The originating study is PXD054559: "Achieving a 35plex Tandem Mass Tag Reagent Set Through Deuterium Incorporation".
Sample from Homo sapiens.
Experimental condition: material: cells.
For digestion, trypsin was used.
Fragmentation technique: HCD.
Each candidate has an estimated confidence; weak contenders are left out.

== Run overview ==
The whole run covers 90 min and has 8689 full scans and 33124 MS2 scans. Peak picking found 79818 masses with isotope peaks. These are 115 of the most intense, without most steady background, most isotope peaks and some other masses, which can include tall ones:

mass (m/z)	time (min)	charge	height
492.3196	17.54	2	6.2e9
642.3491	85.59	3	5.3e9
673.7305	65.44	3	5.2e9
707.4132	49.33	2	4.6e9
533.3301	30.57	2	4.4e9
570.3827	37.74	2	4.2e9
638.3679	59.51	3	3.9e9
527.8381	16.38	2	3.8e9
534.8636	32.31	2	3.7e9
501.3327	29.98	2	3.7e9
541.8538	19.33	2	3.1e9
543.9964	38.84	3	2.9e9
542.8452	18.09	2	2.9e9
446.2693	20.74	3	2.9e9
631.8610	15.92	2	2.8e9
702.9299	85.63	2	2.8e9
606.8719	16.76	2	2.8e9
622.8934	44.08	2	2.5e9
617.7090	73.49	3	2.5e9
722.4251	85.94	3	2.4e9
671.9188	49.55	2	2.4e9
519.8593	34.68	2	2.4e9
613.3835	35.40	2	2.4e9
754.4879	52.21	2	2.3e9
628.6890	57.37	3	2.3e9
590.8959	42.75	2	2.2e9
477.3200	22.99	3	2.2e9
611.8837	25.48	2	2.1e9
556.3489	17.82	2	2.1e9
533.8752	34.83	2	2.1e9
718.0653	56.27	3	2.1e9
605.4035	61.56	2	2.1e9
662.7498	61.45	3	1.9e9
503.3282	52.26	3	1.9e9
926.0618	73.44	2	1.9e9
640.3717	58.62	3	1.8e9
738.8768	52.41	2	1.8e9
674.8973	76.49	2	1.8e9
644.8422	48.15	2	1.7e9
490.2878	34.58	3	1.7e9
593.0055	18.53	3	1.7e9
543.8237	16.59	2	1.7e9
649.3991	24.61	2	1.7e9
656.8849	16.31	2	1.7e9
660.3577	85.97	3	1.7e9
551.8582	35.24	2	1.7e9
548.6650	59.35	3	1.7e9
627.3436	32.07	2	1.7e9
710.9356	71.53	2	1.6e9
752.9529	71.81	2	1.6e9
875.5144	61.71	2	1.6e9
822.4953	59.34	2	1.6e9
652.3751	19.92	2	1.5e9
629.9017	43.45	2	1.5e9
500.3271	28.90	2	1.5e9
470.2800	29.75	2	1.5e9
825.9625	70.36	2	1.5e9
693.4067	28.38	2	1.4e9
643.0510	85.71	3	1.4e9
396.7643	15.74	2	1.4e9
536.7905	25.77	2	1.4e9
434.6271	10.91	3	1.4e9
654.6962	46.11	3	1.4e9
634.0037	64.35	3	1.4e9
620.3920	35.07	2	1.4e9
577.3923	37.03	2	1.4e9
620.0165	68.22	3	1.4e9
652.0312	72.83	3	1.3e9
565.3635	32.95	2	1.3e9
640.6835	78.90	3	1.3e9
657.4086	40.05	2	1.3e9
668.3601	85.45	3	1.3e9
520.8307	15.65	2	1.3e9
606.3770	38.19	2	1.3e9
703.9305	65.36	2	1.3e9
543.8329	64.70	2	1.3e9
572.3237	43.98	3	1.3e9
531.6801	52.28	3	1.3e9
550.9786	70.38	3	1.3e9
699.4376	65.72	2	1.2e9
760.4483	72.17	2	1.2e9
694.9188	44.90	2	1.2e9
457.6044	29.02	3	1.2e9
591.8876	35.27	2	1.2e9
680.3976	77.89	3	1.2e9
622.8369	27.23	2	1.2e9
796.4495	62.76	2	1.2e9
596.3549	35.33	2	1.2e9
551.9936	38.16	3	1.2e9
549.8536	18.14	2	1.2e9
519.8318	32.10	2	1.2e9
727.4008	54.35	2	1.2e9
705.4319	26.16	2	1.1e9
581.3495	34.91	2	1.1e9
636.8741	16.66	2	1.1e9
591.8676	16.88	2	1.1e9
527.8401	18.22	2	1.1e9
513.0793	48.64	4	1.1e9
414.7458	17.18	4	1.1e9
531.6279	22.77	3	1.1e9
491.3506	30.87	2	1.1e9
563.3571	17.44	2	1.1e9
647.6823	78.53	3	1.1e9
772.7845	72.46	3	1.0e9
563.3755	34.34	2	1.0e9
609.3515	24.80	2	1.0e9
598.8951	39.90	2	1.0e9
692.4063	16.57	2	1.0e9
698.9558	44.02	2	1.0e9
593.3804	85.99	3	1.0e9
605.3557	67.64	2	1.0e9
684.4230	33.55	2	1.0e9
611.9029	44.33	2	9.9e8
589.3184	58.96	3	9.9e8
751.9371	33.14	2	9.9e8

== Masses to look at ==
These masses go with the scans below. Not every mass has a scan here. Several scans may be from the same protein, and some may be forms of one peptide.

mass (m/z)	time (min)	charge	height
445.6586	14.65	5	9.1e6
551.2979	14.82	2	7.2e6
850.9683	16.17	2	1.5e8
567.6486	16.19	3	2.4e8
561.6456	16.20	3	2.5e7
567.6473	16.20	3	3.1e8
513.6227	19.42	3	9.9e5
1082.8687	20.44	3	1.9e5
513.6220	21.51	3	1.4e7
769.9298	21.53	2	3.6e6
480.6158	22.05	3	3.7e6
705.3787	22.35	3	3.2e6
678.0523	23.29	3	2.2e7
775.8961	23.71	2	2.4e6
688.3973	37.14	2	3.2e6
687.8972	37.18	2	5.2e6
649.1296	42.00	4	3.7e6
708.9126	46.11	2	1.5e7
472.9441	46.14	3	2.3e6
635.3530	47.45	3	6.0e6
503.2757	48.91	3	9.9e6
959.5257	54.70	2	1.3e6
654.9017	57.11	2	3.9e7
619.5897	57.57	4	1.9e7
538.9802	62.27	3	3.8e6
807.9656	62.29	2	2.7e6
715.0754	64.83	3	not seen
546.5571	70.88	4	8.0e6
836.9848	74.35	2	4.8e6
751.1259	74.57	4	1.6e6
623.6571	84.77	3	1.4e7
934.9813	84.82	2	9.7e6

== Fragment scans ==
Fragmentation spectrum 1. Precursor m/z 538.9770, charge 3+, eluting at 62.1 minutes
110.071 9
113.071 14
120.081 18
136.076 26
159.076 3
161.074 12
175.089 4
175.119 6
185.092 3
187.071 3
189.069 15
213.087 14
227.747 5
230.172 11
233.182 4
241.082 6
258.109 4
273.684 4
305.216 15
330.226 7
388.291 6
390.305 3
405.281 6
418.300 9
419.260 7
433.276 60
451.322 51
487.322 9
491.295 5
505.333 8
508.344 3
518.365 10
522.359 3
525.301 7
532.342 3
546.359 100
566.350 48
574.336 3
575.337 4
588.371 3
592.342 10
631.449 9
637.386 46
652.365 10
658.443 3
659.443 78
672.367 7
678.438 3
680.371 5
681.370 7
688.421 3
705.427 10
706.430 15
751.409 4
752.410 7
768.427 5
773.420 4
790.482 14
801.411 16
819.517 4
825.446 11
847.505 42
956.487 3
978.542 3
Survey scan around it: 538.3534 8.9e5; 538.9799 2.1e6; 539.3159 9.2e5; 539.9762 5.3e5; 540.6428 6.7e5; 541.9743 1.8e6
Proposed peptide: [+304.2071]-QLLMGMADK[+304.2071]
How sure: 0.99
Lower-ranked matches: none
Annotation:
internal AD-CO	159.076
internal MG-CO	161.074
internal AD	187.071
internal MG	189.069
whole tag	305.216
a1	405.281
b1	433.276
y1	451.322
a2	518.365
b2	546.359
y2	566.350
a3	631.449
y3	637.386
b3	659.443
y4-NH3	751.409
y4	768.427
b4	790.482
y5	825.446
b5	847.505
y6	956.487
b6	978.542

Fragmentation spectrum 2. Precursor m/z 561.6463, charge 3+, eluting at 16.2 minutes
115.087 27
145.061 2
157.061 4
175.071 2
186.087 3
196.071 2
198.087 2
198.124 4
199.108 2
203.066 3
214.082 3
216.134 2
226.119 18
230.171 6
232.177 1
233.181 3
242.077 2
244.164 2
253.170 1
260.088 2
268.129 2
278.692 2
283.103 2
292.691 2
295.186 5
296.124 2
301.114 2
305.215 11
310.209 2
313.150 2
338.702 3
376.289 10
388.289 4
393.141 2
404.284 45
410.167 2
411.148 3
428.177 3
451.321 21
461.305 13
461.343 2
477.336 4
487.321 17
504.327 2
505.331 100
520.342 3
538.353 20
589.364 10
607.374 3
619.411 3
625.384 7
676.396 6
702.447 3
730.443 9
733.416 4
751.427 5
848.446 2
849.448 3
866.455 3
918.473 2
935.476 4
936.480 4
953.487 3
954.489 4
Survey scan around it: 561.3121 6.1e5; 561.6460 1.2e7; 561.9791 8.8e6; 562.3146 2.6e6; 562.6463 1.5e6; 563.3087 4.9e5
Proposed peptide: none found

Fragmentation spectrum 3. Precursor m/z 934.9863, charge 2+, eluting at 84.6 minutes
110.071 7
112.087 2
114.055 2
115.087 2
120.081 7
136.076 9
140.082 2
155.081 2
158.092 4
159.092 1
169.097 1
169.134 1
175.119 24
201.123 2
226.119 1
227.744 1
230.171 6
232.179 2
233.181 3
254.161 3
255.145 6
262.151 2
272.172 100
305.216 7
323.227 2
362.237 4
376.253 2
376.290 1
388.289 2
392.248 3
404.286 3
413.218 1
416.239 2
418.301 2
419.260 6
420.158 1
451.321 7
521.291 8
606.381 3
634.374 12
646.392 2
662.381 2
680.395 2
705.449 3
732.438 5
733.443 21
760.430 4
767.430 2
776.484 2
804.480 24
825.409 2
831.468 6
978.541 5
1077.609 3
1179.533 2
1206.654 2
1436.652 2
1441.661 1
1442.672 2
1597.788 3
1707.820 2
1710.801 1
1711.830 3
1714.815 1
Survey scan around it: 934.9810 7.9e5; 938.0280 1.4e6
Proposed peptide: [+304.2071]-GGPPFAFVEFEDPR
How sure: 0.90
Lower-ranked matches: none
Annotation:
immonium R-NH3	112.087
immonium F	120.081
internal GP	155.081
y1-NH3	158.092
y1	175.119
y2-H2O	254.161
y2-NH3	255.145
y2	272.172
whole tag	305.216
b1	362.237
internal PPFA	413.218
b2	419.260
a5	732.438
b5	760.430
b6	831.468
b7	978.541
b8	1077.609
b9	1206.654
b12	1597.788

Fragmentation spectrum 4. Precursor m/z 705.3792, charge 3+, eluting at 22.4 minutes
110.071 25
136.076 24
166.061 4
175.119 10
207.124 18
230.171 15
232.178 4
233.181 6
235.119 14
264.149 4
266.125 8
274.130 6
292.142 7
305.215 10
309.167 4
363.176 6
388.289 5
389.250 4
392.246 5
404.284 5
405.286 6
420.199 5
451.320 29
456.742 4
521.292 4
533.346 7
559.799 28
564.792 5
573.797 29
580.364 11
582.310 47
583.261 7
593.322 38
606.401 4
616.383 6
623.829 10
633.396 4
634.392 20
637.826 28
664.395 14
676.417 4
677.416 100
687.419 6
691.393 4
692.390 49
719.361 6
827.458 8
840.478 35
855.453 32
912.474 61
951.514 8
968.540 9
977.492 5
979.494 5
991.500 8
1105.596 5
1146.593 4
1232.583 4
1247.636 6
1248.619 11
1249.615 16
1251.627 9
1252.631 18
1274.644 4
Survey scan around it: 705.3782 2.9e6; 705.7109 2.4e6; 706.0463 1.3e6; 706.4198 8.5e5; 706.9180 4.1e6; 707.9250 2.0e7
Proposed peptide: [+304.2071]-SSNVYGPHQYPEK[+304.2071]
How sure: 0.99
Lower-ranked matches: none
Annotation:
immonium H	110.071
immonium Y	136.076
internal PH-CO	207.124
internal PH	235.119
internal HQ	266.125
internal GPH	292.142
whole tag	305.215
internal PHQ	363.176
b1	392.246
internal GPHQ	420.199
y1	451.320
b8-H2O++	564.792
b8++	573.797
y2	580.364
b3	593.322
b9++	637.826
a4	664.395
y3	677.416
b4	692.390
b10++	719.361
a5	827.458
y4	840.478
b5	855.453
b6	912.474
y5-NH3	951.514
y5	968.540
y6	1105.596
b8	1146.593
b9	1274.644

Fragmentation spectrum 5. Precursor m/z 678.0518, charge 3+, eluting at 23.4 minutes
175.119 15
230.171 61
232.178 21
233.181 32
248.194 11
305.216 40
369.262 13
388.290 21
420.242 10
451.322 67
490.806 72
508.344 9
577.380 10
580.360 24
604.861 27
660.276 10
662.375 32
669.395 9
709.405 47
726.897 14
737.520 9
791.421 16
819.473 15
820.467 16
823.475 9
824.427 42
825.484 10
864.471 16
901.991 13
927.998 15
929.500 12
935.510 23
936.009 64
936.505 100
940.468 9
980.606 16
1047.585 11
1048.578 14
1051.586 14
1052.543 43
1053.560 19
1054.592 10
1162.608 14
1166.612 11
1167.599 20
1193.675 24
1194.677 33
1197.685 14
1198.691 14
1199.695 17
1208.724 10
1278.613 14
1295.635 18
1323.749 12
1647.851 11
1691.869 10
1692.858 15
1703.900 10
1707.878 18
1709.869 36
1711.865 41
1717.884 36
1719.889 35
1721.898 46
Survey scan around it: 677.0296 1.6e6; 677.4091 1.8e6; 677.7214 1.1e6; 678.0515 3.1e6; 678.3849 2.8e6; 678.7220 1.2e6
Proposed peptide: [+304.2071]-K[+304.2071]QDLDDEEK[+304.2071]
How sure: 0.99
Lower-ranked matches: none
Annotation:
whole tag	305.216
b1++	369.262
y1	451.322
b3++	490.806
y2	580.360
b5++	604.861
b6++	662.375
y3	709.405
b7++	726.897
b1	737.520
b8++	791.421
y4	824.427
b3	980.606
y6	1052.543
b5	1208.724
y8-NH3	1278.613
y8	1295.635
b6	1323.749

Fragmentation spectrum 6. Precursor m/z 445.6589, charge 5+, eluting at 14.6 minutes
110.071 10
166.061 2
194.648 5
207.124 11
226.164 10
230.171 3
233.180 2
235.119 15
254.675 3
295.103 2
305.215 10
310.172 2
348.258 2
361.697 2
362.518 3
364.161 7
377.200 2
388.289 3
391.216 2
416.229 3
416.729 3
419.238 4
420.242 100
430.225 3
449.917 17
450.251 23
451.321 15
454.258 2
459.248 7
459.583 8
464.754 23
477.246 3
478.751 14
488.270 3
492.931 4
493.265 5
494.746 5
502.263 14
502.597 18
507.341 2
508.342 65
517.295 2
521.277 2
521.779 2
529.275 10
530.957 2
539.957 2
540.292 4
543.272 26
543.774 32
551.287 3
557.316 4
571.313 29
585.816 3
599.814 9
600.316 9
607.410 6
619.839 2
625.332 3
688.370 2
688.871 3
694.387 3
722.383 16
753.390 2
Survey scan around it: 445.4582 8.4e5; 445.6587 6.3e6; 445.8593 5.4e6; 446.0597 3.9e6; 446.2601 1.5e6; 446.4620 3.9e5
Proposed peptide: [+304.2071]-DPPHRPHPHELVGK[+304.2071]
How sure: 0.99
Lower-ranked matches: none
Annotation:
immonium H	110.071
internal PH-CO	207.124
y1++	226.164
internal PH	235.119
y2++	254.675
whole tag	305.215
internal PHE	364.161
b1	420.242
y1	451.321
b5++	454.258
b9+++	459.248
b9+++ 13C	459.583
internal PHEL	477.246
internal PPHR	488.270
b10+++	502.263
b10+++ 13C	502.597
y2	508.342
b2	517.295
b11+++	539.957
b11+++ 13C	540.292
b7++	571.313
y3	607.410
b8++	619.839
internal PHRPH	625.332
b9++	688.370
b9++ 13C	688.871
internal PPHRPH	722.383

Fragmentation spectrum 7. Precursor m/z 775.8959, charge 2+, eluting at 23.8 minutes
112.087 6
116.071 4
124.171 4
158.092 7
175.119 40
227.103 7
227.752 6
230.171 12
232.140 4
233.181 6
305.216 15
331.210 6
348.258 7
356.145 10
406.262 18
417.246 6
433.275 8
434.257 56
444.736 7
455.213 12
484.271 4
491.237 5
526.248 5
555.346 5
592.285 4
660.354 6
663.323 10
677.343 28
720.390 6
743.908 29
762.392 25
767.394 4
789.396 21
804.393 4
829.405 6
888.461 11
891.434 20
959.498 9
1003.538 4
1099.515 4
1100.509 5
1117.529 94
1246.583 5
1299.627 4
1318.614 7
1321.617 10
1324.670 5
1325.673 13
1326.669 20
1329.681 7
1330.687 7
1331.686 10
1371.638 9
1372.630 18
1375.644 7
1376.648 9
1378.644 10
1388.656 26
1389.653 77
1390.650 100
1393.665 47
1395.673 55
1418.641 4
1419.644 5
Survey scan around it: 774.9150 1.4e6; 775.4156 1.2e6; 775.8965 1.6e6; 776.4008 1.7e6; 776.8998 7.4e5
Proposed peptide: [+304.2071]-EPEEVATC[+57.0215]VGR
How sure: 0.99
Lower-ranked matches: none
Annotation:
immonium R-NH3	112.087
y1-NH3	158.092
y1	175.119
y2	232.140
whole tag	305.216
y3	331.210
internal PEE	356.145
a1	406.262
b1	434.257
internal PEEV	455.213
y4	491.237
internal PEEVA	526.248
y5	592.285
b3	660.354
y6	663.323
y7	762.392
b4	789.396
b5	888.461
y8	891.434
b6	959.498
y10-H2O	1099.515
y10-NH3	1100.509
y10	1117.529

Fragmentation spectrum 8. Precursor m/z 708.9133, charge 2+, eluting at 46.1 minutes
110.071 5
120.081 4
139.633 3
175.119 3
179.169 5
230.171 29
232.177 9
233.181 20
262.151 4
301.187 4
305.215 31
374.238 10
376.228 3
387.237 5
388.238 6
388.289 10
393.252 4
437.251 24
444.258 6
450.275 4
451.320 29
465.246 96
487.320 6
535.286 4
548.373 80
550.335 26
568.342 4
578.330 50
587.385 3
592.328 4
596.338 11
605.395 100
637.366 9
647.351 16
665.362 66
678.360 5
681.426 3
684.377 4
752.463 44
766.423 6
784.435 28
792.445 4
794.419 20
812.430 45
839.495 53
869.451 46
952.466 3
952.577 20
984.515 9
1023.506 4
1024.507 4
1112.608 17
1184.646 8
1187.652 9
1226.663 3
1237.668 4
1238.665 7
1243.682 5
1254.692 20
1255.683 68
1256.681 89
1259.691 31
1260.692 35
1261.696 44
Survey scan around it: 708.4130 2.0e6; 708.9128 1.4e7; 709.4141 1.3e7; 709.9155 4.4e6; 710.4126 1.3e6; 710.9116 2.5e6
Proposed peptide: [+304.2071]-C[+57.0215]ISFGPK[+304.2071]
How sure: 0.99
Lower-ranked matches: none
Annotation:
immonium F	120.081
whole tag	305.215
a1	437.251
y1	451.320
b1	465.246
y2	548.373
a2	550.335
b2	578.330
y3-H2O	587.385
y3	605.395
a3	637.366
b3-H2O	647.351
b3	665.362
y4	752.463
a4	784.435
b4-H2O	794.419
b4	812.430
y5	839.495
b5	869.451
y6	952.577

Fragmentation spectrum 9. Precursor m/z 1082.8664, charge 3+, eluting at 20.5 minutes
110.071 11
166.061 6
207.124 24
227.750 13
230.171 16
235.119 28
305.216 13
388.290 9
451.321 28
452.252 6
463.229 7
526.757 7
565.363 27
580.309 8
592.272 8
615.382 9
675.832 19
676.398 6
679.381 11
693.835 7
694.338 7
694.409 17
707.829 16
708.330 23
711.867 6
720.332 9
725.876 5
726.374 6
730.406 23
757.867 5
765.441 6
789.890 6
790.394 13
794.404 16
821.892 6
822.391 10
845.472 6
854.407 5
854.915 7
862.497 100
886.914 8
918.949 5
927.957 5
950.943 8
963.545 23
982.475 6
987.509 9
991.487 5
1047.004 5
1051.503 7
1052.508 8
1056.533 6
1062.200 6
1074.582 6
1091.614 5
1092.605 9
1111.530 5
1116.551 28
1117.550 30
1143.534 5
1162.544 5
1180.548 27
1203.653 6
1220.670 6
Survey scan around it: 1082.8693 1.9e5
Proposed peptide: [+304.2071]-M[+15.9949]QVDQEEPHVEEQQQQTPAENK[+304.2071]
How sure: 0.99
Lower-ranked matches: none
Annotation:
immonium H	110.071
internal PH-CO	207.124
internal PH	235.119
whole tag	305.216
y1	451.321
b1	452.252
internal EPHV	463.229
y2	565.363
b2	580.309
internal PHVEE	592.272
b3-CH4SO	615.382
y3-H2O	676.398
b3	679.381
y3	694.409
b9++	707.829
b9++ 13C	708.330
internal PHVEEQ	720.332
b4-CH4SO	730.406
y4	765.441
b4	794.404
b11++	821.892
b11++ 13C	822.391
y5-NH3	845.472
y5	862.497
y6	963.545
b6-CH4SO	987.509
b6	1051.503
b6 13C	1052.508
y7-NH3	1074.582
y7	1091.614
b7-CH4SO	1116.551
b7-CH4SO 13C	1117.550
b7-H2O	1162.544
b7	1180.548

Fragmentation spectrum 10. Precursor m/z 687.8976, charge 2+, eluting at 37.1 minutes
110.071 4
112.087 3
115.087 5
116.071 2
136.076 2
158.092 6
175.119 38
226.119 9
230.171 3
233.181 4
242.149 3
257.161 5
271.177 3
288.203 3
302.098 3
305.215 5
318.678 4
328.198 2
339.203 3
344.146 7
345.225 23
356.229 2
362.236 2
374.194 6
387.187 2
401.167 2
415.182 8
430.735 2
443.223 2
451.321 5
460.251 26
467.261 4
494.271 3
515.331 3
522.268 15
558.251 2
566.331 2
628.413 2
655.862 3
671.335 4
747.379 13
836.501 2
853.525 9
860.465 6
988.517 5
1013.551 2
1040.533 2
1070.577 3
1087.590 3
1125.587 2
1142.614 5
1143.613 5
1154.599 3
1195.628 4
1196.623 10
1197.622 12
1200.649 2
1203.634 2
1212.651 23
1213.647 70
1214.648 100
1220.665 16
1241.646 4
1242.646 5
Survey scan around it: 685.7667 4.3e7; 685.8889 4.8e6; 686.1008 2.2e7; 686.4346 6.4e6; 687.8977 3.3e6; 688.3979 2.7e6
Proposed peptide: [+304.2071]-GC[+57.0215]PQLQVLR
How sure: 0.99
Lower-ranked matches: none
Annotation:
immonium R-NH3	112.087
y1-NH3	158.092
y1	175.119
y2-NH3	271.177
y2	288.203
whole tag	305.215
internal PQL	339.203
b1	362.236
internal PQLQ	467.261
a2	494.271
y4	515.331
b2	522.268
internal PQLQV	566.331
y5	628.413
b4	747.379
y7-NH3	836.501
y7	853.525
b5	860.465
b6	988.517
y8	1013.551
b7-NH3	1070.577
b7	1087.590

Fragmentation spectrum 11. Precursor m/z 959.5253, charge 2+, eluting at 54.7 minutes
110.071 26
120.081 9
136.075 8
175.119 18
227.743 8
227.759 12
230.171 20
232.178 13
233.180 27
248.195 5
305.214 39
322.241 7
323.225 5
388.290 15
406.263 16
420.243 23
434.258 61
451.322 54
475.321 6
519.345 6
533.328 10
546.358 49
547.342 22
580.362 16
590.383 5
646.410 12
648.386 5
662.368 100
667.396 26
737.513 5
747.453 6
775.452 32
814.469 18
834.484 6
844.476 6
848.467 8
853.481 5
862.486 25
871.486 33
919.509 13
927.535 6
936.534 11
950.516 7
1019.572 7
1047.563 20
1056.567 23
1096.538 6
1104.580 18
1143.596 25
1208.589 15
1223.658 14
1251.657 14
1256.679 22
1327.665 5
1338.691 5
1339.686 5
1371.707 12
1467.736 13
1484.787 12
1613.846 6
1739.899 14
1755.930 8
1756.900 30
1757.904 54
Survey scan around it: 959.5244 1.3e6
Proposed peptide: [+304.2071]-ELDLSGQGFSEK[+304.2071]
How sure: 0.99
Lower-ranked matches: none
Annotation:
immonium F	120.081
whole tag	305.214
a1	406.263
b1	434.258
y1	451.322
a2	519.345
b2	547.342
y2	580.362
b3	662.368
y3	667.396
b4	775.452
y4	814.469
b5-H2O	844.476
y5-H2O	853.481
b5	862.486
y5	871.486
b6	919.509
p-H2O++	950.516
a7	1019.572
b7	1047.563
y7	1056.567
b8	1104.580
y8	1143.596
a9	1223.658
b9	1251.657
y9	1256.679
b10	1338.691
b10 13C	1339.686
y10	1371.707
b11	1467.736
y11	1484.787

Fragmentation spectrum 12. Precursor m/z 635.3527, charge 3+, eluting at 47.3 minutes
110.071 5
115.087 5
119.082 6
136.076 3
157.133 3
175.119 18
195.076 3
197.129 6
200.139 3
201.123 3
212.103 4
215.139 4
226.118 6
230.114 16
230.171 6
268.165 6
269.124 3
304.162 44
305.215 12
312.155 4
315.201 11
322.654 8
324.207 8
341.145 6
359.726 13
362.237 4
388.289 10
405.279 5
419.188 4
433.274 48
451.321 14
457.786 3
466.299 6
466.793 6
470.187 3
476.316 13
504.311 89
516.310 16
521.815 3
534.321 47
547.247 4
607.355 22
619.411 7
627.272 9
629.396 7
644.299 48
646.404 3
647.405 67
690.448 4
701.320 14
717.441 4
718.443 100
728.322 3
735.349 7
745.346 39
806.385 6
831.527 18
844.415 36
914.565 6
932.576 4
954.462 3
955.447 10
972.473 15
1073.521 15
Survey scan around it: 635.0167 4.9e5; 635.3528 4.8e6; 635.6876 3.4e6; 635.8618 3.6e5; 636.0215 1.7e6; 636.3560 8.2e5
Proposed peptide: [+304.2071]-GATLALTQVTPQDER
How sure: 0.99
Lower-ranked matches: none
Annotation:
y1	175.119
internal TL-H2O	197.129
internal VT	201.123
internal TQ-H2O	212.103
internal TL	215.139
internal PQ	226.118
internal TQ	230.114
y2	304.162
whole tag	305.215
y5++	322.654
internal PQD	341.145
b1	362.237
a2	405.279
y3	419.188
b2	433.274
internal PQDE	470.187
b3-H2O	516.310
b3	534.321
y4	547.247
a4	619.411
y5-NH3	627.272
b4-H2O	629.396
y5	644.299
b4	647.405
a5	690.448
b5	718.443
y6-NH3	728.322
y6	745.346
b6	831.527
y7	844.415
b7-H2O	914.565
b7	932.576
y8-H2O	954.462
y8-NH3	955.447
y8	972.473
y9	1073.521

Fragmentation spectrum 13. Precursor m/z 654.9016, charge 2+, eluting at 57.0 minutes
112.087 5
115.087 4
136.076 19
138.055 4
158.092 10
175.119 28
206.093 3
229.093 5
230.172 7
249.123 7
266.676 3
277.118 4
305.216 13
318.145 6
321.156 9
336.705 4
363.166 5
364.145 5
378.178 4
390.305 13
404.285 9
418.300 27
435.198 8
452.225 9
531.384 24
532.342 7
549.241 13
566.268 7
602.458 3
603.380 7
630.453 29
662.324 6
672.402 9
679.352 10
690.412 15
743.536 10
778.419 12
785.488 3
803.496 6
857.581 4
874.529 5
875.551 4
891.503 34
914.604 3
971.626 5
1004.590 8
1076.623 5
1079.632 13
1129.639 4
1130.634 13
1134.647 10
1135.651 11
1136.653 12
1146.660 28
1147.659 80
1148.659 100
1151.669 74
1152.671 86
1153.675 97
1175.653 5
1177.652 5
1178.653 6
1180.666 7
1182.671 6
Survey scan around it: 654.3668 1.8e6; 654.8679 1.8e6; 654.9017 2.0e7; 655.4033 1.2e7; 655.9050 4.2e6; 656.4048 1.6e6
Proposed peptide: [+304.2071]-ILVLNGGYR
How sure: 0.99
Lower-ranked matches: none
Annotation:
immonium R-NH3	112.087
immonium Y	136.076
y1-NH3	158.092
y1	175.119
internal NGG	229.093
whole tag	305.216
y2-NH3	321.156
y3-NH3	378.178
a1	390.305
b1	418.300
y4-NH3	435.198
y4	452.225
b2	531.384
y5-NH3	549.241
y5	566.268
a3	602.458
b3	630.453
y6-NH3	662.324
y6	679.352
b4	743.536
y7	778.419
b5	857.581
y8	891.503
b6	914.604
b7	971.626

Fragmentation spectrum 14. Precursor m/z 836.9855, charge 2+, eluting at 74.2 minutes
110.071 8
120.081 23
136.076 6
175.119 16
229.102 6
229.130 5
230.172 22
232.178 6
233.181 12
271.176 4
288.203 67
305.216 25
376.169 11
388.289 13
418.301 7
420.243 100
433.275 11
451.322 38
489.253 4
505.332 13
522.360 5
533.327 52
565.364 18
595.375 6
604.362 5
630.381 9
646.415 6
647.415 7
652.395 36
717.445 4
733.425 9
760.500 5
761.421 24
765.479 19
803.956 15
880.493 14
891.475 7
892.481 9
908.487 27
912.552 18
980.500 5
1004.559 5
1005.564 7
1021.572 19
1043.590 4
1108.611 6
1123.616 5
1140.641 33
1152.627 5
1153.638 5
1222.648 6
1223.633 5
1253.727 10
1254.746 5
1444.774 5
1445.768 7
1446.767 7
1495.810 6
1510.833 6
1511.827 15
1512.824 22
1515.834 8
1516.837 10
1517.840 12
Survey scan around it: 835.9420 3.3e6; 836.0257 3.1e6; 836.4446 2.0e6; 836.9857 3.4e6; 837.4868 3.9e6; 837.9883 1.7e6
Proposed peptide: [+304.2071]-DLPMFLSNK[+304.2071]
How sure: 0.99
Lower-ranked matches: none
Annotation:
immonium F	120.081
internal PM	229.102
whole tag	305.216
internal PMF	376.169
b1	420.243
y1	451.322
internal LPMF	489.253
a2	505.332
b2	533.327
y2	565.364
b3	630.381
y3	652.395
a4	733.425
b4	761.421
y4	765.479
a5	880.493
b5	908.487
y5	912.552
b6	1021.572
y6	1043.590
b7	1108.611
y7-NH3	1123.616
y7	1140.641
b8	1222.648
y8	1253.727

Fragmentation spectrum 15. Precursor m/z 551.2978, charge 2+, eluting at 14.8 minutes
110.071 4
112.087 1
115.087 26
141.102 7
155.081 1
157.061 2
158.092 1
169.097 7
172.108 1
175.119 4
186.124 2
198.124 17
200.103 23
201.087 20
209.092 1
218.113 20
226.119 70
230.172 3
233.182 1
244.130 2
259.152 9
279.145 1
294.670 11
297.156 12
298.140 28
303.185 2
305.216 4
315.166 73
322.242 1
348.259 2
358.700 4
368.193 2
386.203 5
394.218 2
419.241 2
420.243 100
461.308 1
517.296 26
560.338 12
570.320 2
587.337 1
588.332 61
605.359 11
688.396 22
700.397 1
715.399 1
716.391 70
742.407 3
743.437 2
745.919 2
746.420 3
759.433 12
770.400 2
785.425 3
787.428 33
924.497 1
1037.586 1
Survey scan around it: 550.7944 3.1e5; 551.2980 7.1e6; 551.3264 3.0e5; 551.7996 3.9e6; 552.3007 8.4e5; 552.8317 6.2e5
Proposed peptide: [+304.2071]-DPAQAPQA
How sure: 0.99
Lower-ranked matches: none
Annotation:
internal PA-CO	141.102
internal PA	169.097
internal PQ-CO	198.124
y2-H2O	200.103
y2-NH3	201.087
y2	218.113
internal PQ	226.119
y3-H2O	297.156
y3-NH3	298.140
whole tag	305.216
y3	315.166
y4-H2O	368.193
y4	386.203
b1	420.243
b2	517.296
a3	560.338
b3-H2O	570.320
b3	588.332
a4	688.396
b4	716.391
a5	759.433
b5-NH3	770.400
b5	787.428

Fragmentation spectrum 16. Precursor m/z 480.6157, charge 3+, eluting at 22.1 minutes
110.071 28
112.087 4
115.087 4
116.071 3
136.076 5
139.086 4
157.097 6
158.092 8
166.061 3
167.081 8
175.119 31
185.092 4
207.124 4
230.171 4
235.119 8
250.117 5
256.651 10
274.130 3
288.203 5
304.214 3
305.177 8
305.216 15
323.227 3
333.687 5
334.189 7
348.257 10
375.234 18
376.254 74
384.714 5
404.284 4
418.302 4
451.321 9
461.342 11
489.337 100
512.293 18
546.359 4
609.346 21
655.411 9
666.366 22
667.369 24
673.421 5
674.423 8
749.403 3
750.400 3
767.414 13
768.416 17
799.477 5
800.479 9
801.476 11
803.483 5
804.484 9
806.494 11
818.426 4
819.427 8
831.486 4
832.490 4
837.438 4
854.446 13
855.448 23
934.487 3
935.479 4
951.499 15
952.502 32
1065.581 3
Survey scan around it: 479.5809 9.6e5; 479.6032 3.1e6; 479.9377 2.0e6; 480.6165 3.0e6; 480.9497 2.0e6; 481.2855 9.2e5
Proposed peptide: [+304.2071]-ALPSTGPHSLR
How sure: 0.99
Lower-ranked matches: none
Annotation:
immonium H	110.071
immonium R-NH3	112.087
internal PS-CO	157.097
y1-NH3	158.092
internal PS-H2O	167.081
y1	175.119
internal PS	185.092
internal PH-CO	207.124
internal PH	235.119
y4++	256.651
y2	288.203
y5++	305.177
whole tag	305.216
y6++	333.687
a1	348.257
y3	375.234
b1	376.254
a2	461.342
b2	489.337
y4	512.293
y5	609.346
b4-H2O	655.411
y6	666.366
b4	673.421
y7-H2O	749.403
y7	767.414
b6	831.486
y8	854.446
y9	951.499

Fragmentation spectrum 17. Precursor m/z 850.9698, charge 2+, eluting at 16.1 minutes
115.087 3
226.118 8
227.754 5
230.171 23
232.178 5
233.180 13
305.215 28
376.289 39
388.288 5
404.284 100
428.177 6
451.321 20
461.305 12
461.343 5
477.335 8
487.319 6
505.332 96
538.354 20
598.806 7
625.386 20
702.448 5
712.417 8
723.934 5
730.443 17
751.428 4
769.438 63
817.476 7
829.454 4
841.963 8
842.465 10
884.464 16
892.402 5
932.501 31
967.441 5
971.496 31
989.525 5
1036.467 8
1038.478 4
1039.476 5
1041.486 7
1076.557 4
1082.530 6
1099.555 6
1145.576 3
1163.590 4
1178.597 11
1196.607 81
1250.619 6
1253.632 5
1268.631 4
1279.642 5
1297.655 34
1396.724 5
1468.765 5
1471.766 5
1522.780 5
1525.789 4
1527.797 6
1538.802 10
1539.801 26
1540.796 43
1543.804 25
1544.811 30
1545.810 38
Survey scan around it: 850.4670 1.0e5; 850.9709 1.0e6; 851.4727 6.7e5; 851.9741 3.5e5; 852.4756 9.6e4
Proposed peptide: [+304.2071]-VTPQSDGSSSK[+304.2071]
How sure: 0.99
Lower-ranked matches: none
Annotation:
internal PQ	226.118
whole tag	305.215
a1	376.289
b1	404.284
internal PQSD	428.177
y1	451.321
a2	477.335
b2-H2O	487.319
b2	505.332
y2	538.354
y9++	598.806
y3	625.386
a4	702.448
y4	712.417
b4	730.443
y5-H2O	751.428
y5	769.438
b5	817.476
p-H2O++	841.963
p-NH3++	842.465
y6	884.464
b6	932.501
y7	971.496
b7	989.525
b8	1076.557
y8-NH3	1082.530
y8	1099.555
b9-H2O	1145.576
b9	1163.590
y9-H2O	1178.597
y9	1196.607
b10	1250.619
y10-H2O	1279.642
y10	1297.655

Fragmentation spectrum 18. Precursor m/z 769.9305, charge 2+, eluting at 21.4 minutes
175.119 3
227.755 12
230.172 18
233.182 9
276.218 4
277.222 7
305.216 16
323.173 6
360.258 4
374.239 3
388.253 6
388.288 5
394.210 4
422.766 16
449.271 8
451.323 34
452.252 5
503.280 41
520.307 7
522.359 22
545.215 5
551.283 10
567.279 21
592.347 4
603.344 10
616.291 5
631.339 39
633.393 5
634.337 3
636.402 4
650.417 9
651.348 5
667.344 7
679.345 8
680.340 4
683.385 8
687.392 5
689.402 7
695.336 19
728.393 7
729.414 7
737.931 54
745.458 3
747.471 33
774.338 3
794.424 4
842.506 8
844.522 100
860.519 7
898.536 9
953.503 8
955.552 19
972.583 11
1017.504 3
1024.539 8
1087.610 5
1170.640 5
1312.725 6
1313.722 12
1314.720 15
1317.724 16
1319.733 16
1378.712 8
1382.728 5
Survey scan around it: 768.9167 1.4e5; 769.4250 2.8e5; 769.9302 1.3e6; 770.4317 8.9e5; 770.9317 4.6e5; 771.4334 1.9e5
Proposed peptide: [+304.2071]-M[+15.9949]DQPPQAK[+304.2071]
How sure: 0.99
Lower-ranked matches: none
Annotation:
whole tag	305.216
internal QPP	323.173
y4++	374.239
internal PPQA	394.210
y5++	422.766
y1	451.323
b1	452.252
b2-CH4SO	503.280
y2	522.359
b2	567.279
b3-CH4SO	631.339
y3-NH3	633.393
y3	650.417
a3	667.344
b3	695.336
b4-CH4SO	728.393
p-CH4SO++	737.931
y4	747.471
y5	844.522
b6-CH4SO	953.503
y6-NH3	955.552
y6	972.583
b6	1017.504
b7-CH4SO	1024.539
y7	1087.610

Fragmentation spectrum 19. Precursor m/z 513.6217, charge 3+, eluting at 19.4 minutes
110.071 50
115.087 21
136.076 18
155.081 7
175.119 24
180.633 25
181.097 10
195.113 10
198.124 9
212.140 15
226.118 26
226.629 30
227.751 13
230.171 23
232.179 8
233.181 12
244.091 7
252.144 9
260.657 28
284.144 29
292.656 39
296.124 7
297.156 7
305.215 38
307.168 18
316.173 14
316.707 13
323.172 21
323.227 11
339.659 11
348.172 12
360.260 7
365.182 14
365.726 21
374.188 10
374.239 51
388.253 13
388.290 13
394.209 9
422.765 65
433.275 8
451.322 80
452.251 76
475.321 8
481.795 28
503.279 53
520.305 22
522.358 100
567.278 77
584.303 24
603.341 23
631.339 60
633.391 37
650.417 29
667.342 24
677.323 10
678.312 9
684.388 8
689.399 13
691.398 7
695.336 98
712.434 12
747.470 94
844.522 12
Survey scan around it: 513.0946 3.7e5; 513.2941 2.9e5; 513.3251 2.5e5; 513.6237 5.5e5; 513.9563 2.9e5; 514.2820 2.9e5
The same neutral mass as scan 18, in a different charge state, but 2 min earlier. Shared peaks include that scan's b3, y1, y2, y3, y4, y4++, y5 and y5++.
Proposed peptide: [+304.2071]-M[+15.9949]DQPPQAK[+304.2071]
How sure: 0.99
Lower-ranked matches: none
Annotation:
internal PP	195.113
internal QP-CO	198.124
internal QP	226.118
internal DQ	244.091
internal PQA	297.156
whole tag	305.215
internal QPP	323.172
y4-NH3++	365.726
y4++	374.239
internal PPQA	394.209
y5++	422.765
y1	451.322
b1	452.251
b2-CH4SO	503.279
y2	522.358
b2	567.278
b3-CH4SO	631.339
y3-NH3	633.391
y3	650.417
a3	667.342
b3-H2O	677.323
b3-NH3	678.312
b3	695.336
y4	747.470
y5	844.522

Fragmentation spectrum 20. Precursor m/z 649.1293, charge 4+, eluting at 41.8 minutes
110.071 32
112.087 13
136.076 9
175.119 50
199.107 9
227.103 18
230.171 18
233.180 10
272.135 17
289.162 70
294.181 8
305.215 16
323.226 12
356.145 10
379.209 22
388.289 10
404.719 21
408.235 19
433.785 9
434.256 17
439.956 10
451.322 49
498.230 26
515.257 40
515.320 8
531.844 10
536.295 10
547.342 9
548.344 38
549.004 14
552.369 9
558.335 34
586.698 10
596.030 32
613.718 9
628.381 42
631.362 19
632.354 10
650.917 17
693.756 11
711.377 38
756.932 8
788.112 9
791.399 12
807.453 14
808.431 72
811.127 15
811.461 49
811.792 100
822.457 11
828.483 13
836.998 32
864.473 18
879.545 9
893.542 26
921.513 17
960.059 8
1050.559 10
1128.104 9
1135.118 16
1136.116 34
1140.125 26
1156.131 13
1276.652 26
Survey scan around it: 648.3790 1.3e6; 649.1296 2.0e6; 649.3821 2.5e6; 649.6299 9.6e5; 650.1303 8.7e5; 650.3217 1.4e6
Proposed peptide: [+304.2071]-EK[+304.2071]PVVRPEEIPPVPENR
How sure: 0.99
Lower-ranked matches: none
Annotation:
immonium R-NH3	112.087
y1	175.119
internal PE-CO	199.107
internal PE	227.103
y2-NH3	272.135
y2	289.162
internal PPV	294.181
whole tag	305.215
internal PEE	356.145
y7++	404.719
b2++	433.785
b1	434.256
b6+++	439.956
y4-NH3	498.230
y4	515.257
b8+++	515.320
b4++	531.844
b9+++	558.335
b10+++	596.030
b11+++	628.381
b6-NH3++	650.917
b13+++	693.756
y6	711.377
y7-NH3	791.399
y7	808.431
b9-NH3++	828.483
b9++	836.998
y15++	864.473
b10++	893.542
y8	921.513
y9	1050.559
y11	1276.652

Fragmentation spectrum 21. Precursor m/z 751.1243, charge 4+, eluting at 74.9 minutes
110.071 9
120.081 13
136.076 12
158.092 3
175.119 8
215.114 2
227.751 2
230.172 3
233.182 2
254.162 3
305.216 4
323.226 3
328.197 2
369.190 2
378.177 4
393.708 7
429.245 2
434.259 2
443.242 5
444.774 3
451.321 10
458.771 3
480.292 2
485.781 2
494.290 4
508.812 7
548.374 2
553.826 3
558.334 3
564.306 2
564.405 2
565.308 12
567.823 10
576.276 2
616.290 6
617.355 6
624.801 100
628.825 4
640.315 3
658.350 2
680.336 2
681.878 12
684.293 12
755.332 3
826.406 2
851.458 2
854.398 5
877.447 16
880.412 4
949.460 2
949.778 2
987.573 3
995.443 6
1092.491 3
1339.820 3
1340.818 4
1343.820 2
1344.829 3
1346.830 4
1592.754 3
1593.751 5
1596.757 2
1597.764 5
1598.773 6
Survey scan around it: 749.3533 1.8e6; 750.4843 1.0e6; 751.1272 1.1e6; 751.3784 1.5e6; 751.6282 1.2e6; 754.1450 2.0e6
Proposed peptide: [+304.2071]-RGGPPFAFVEFEDPRDAEDAVYGR
How sure: 0.99
Lower-ranked matches: none
Annotation:
immonium F	120.081
immonium Y	136.076
y1-NH3	158.092
y1	175.119
y2-NH3	215.114
internal PR	254.162
whole tag	305.216
b4-NH3++	328.197
internal DPR	369.190
y3-NH3	378.177
b6++	458.771
b7++	494.290
b3-NH3	558.334
y5	565.308
b8++	567.823
y10++	576.276
y11-NH3++	616.290
b9++	617.355
y11++	624.801
y6	680.336
b10++	681.878
internal PRDAED	684.293
b13++	877.447
y8	880.412
b7	987.573
y9	995.443

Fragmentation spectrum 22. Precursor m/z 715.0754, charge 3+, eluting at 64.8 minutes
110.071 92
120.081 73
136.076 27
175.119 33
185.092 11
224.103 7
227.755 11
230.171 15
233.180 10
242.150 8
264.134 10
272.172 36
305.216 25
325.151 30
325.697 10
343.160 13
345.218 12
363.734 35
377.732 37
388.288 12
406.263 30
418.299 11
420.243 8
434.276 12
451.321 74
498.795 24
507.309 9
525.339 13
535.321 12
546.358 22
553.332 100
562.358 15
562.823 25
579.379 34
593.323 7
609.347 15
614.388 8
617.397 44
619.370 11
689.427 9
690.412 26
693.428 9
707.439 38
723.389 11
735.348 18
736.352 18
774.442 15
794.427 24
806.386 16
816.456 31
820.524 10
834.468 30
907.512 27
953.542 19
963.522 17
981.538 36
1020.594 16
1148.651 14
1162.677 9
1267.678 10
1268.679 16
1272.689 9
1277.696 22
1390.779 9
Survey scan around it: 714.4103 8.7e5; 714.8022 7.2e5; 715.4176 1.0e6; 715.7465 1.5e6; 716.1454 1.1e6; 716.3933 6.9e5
Proposed peptide: [+304.2071]-TFPPSFPSGTIQQK[+304.2071]
How sure: 0.99
Lower-ranked matches: none
Annotation:
immonium F	120.081
whole tag	305.216
internal PSGT	343.160
b1	406.263
y1	451.321
a2	525.339
b2-H2O	535.321
b2	553.332
y2-NH3	562.358
y2	579.379
y3-H2O	689.427
y3-NH3	690.412
y3	707.439
b5-H2O	816.456
y4	820.524
b5	834.468
a6	953.542
b6-H2O	963.522
b6	981.538
y8	1162.677

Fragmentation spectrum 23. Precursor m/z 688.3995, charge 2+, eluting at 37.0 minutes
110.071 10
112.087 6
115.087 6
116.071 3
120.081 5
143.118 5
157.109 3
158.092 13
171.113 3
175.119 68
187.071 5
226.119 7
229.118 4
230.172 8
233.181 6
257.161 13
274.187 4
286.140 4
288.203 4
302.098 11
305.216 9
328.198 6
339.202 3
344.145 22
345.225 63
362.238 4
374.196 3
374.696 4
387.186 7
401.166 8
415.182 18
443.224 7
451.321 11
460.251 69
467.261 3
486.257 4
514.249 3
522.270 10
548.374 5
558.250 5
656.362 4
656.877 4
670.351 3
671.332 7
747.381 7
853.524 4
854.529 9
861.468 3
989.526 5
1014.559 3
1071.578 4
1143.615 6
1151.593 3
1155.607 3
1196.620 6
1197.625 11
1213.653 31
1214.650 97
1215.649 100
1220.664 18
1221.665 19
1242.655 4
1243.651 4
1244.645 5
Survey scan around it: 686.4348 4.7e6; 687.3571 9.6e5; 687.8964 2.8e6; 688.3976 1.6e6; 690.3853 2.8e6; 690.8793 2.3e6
Proposed peptide: [+304.2071]-GC[+57.0215]PQLQVLR as its M+1 isotope
How sure: 0.65
Lower-ranked matches: none
Annotation:
immonium R-NH3	112.087
y1-H2O	157.109
y1-NH3	158.092
y1	175.119
y2	288.203
whole tag	305.216
b1	362.238
b2	522.270
b4	747.381
y7	853.524
y7 13C	854.529

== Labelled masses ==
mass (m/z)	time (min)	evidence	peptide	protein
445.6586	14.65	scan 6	[+304.2071]-DPPHRPHPHELVGK[+304.2071]	RELA
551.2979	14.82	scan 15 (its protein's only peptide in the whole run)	[+304.2071]-DPAQAPQA	CPNE1 (rests on one peptide)
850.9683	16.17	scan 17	[+304.2071]-VTPQSDGSSSK[+304.2071]	HSPA4
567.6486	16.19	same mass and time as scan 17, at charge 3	[+304.2071]-VTPQSDGSSSK[+304.2071]	HSPA4
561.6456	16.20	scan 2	no label	-
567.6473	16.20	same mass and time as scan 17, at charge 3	[+304.2071]-VTPQSDGSSSK[+304.2071]	HSPA4
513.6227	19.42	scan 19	[+304.2071]-M[+15.9949]DQPPQAK[+304.2071]	HSPA4
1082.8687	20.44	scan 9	[+304.2071]-M[+15.9949]QVDQEEPHVEEQQQQTPAENK[+304.2071]	HSPA4
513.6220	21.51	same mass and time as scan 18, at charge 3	[+304.2071]-M[+15.9949]DQPPQAK[+304.2071]	HSPA4
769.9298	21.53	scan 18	[+304.2071]-M[+15.9949]DQPPQAK[+304.2071]	HSPA4
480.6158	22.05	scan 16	[+304.2071]-ALPSTGPHSLR	SNX30
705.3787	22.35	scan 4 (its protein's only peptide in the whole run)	[+304.2071]-SSNVYGPHQYPEK[+304.2071]	TGDS (rests on one peptide)
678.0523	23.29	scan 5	[+304.2071]-K[+304.2071]QDLDDEEK[+304.2071]	KIN
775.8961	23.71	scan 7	[+304.2071]-EPEEVATC[+57.0215]VGR	MCAM
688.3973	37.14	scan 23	[+304.2071]-GC[+57.0215]PQLQVLR as its M+1 isotope (uncertain)	FBXL6, if the peptide is right
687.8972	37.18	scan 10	[+304.2071]-GC[+57.0215]PQLQVLR	FBXL6
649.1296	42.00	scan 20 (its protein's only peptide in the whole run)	[+304.2071]-EK[+304.2071]PVVRPEEIPPVPENR	NKTR (rests on one peptide)
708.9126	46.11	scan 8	[+304.2071]-C[+57.0215]ISFGPK[+304.2071]	HSPA4
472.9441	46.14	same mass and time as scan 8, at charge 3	[+304.2071]-C[+57.0215]ISFGPK[+304.2071]	HSPA4
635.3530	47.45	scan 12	[+304.2071]-GATLALTQVTPQDER	MCAM
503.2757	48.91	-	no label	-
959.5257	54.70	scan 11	[+304.2071]-ELDLSGQGFSEK[+304.2071]	FBXL6
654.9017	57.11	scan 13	[+304.2071]-ILVLNGGYR	KIN
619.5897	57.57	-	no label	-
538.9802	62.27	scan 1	[+304.2071]-QLLMGMADK[+304.2071]	SNX30
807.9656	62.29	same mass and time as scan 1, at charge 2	[+304.2071]-QLLMGMADK[+304.2071]	SNX30
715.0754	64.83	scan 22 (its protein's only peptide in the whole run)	[+304.2071]-TFPPSFPSGTIQQK[+304.2071]	SYNRG (rests on one peptide)
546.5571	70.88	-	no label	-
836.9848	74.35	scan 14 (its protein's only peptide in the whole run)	[+304.2071]-DLPMFLSNK[+304.2071]	SPAG1 (rests on one peptide)
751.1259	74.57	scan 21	[+304.2071]-RGGPPFAFVEFEDPRDAEDAVYGR	SRSF1
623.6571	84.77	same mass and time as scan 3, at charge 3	[+304.2071]-GGPPFAFVEFEDPR	SRSF1
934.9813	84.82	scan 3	[+304.2071]-GGPPFAFVEFEDPR	SRSF1

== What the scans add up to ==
- Scans 1 and 16: 2 peptides of Sorting nexin-30 (SNX30, Q5VWJ9). These scans cover residues 8-18 and 403-411 of its 437 residues.
- Scans 3 and 21: 2 peptides of Serine/arginine-rich splicing factor 1 (SRSF1, Q07955). These scans cover residues 51-74 of its 248 residues.
- Scans 5 and 13: 2 peptides of DNA/RNA-binding protein KIN17 (KIN, O60870). These scans cover residues 160-168 and 343-351 of its 393 residues.
- Scans 7 and 12: 2 peptides of Cell surface glycoprotein MUC18 (MCAM, P43121). These scans cover residues 98-112 and 154-164 of its 646 residues.
- Scans 8, 9, 17, 18 and 19: 4 peptides of Heat shock 70 kDa protein 4 (HSPA4, P34932). These scans cover residues 38-44, 467-477, 522-543 and 561-568 of its 840 residues.
- Scans 10 and 11: 2 peptides of F-box/LRR-repeat protein 6 (FBXL6, Q8N531). These scans cover residues 326-334 and 444-455 of its 539 residues. Scan 23 may belong here too.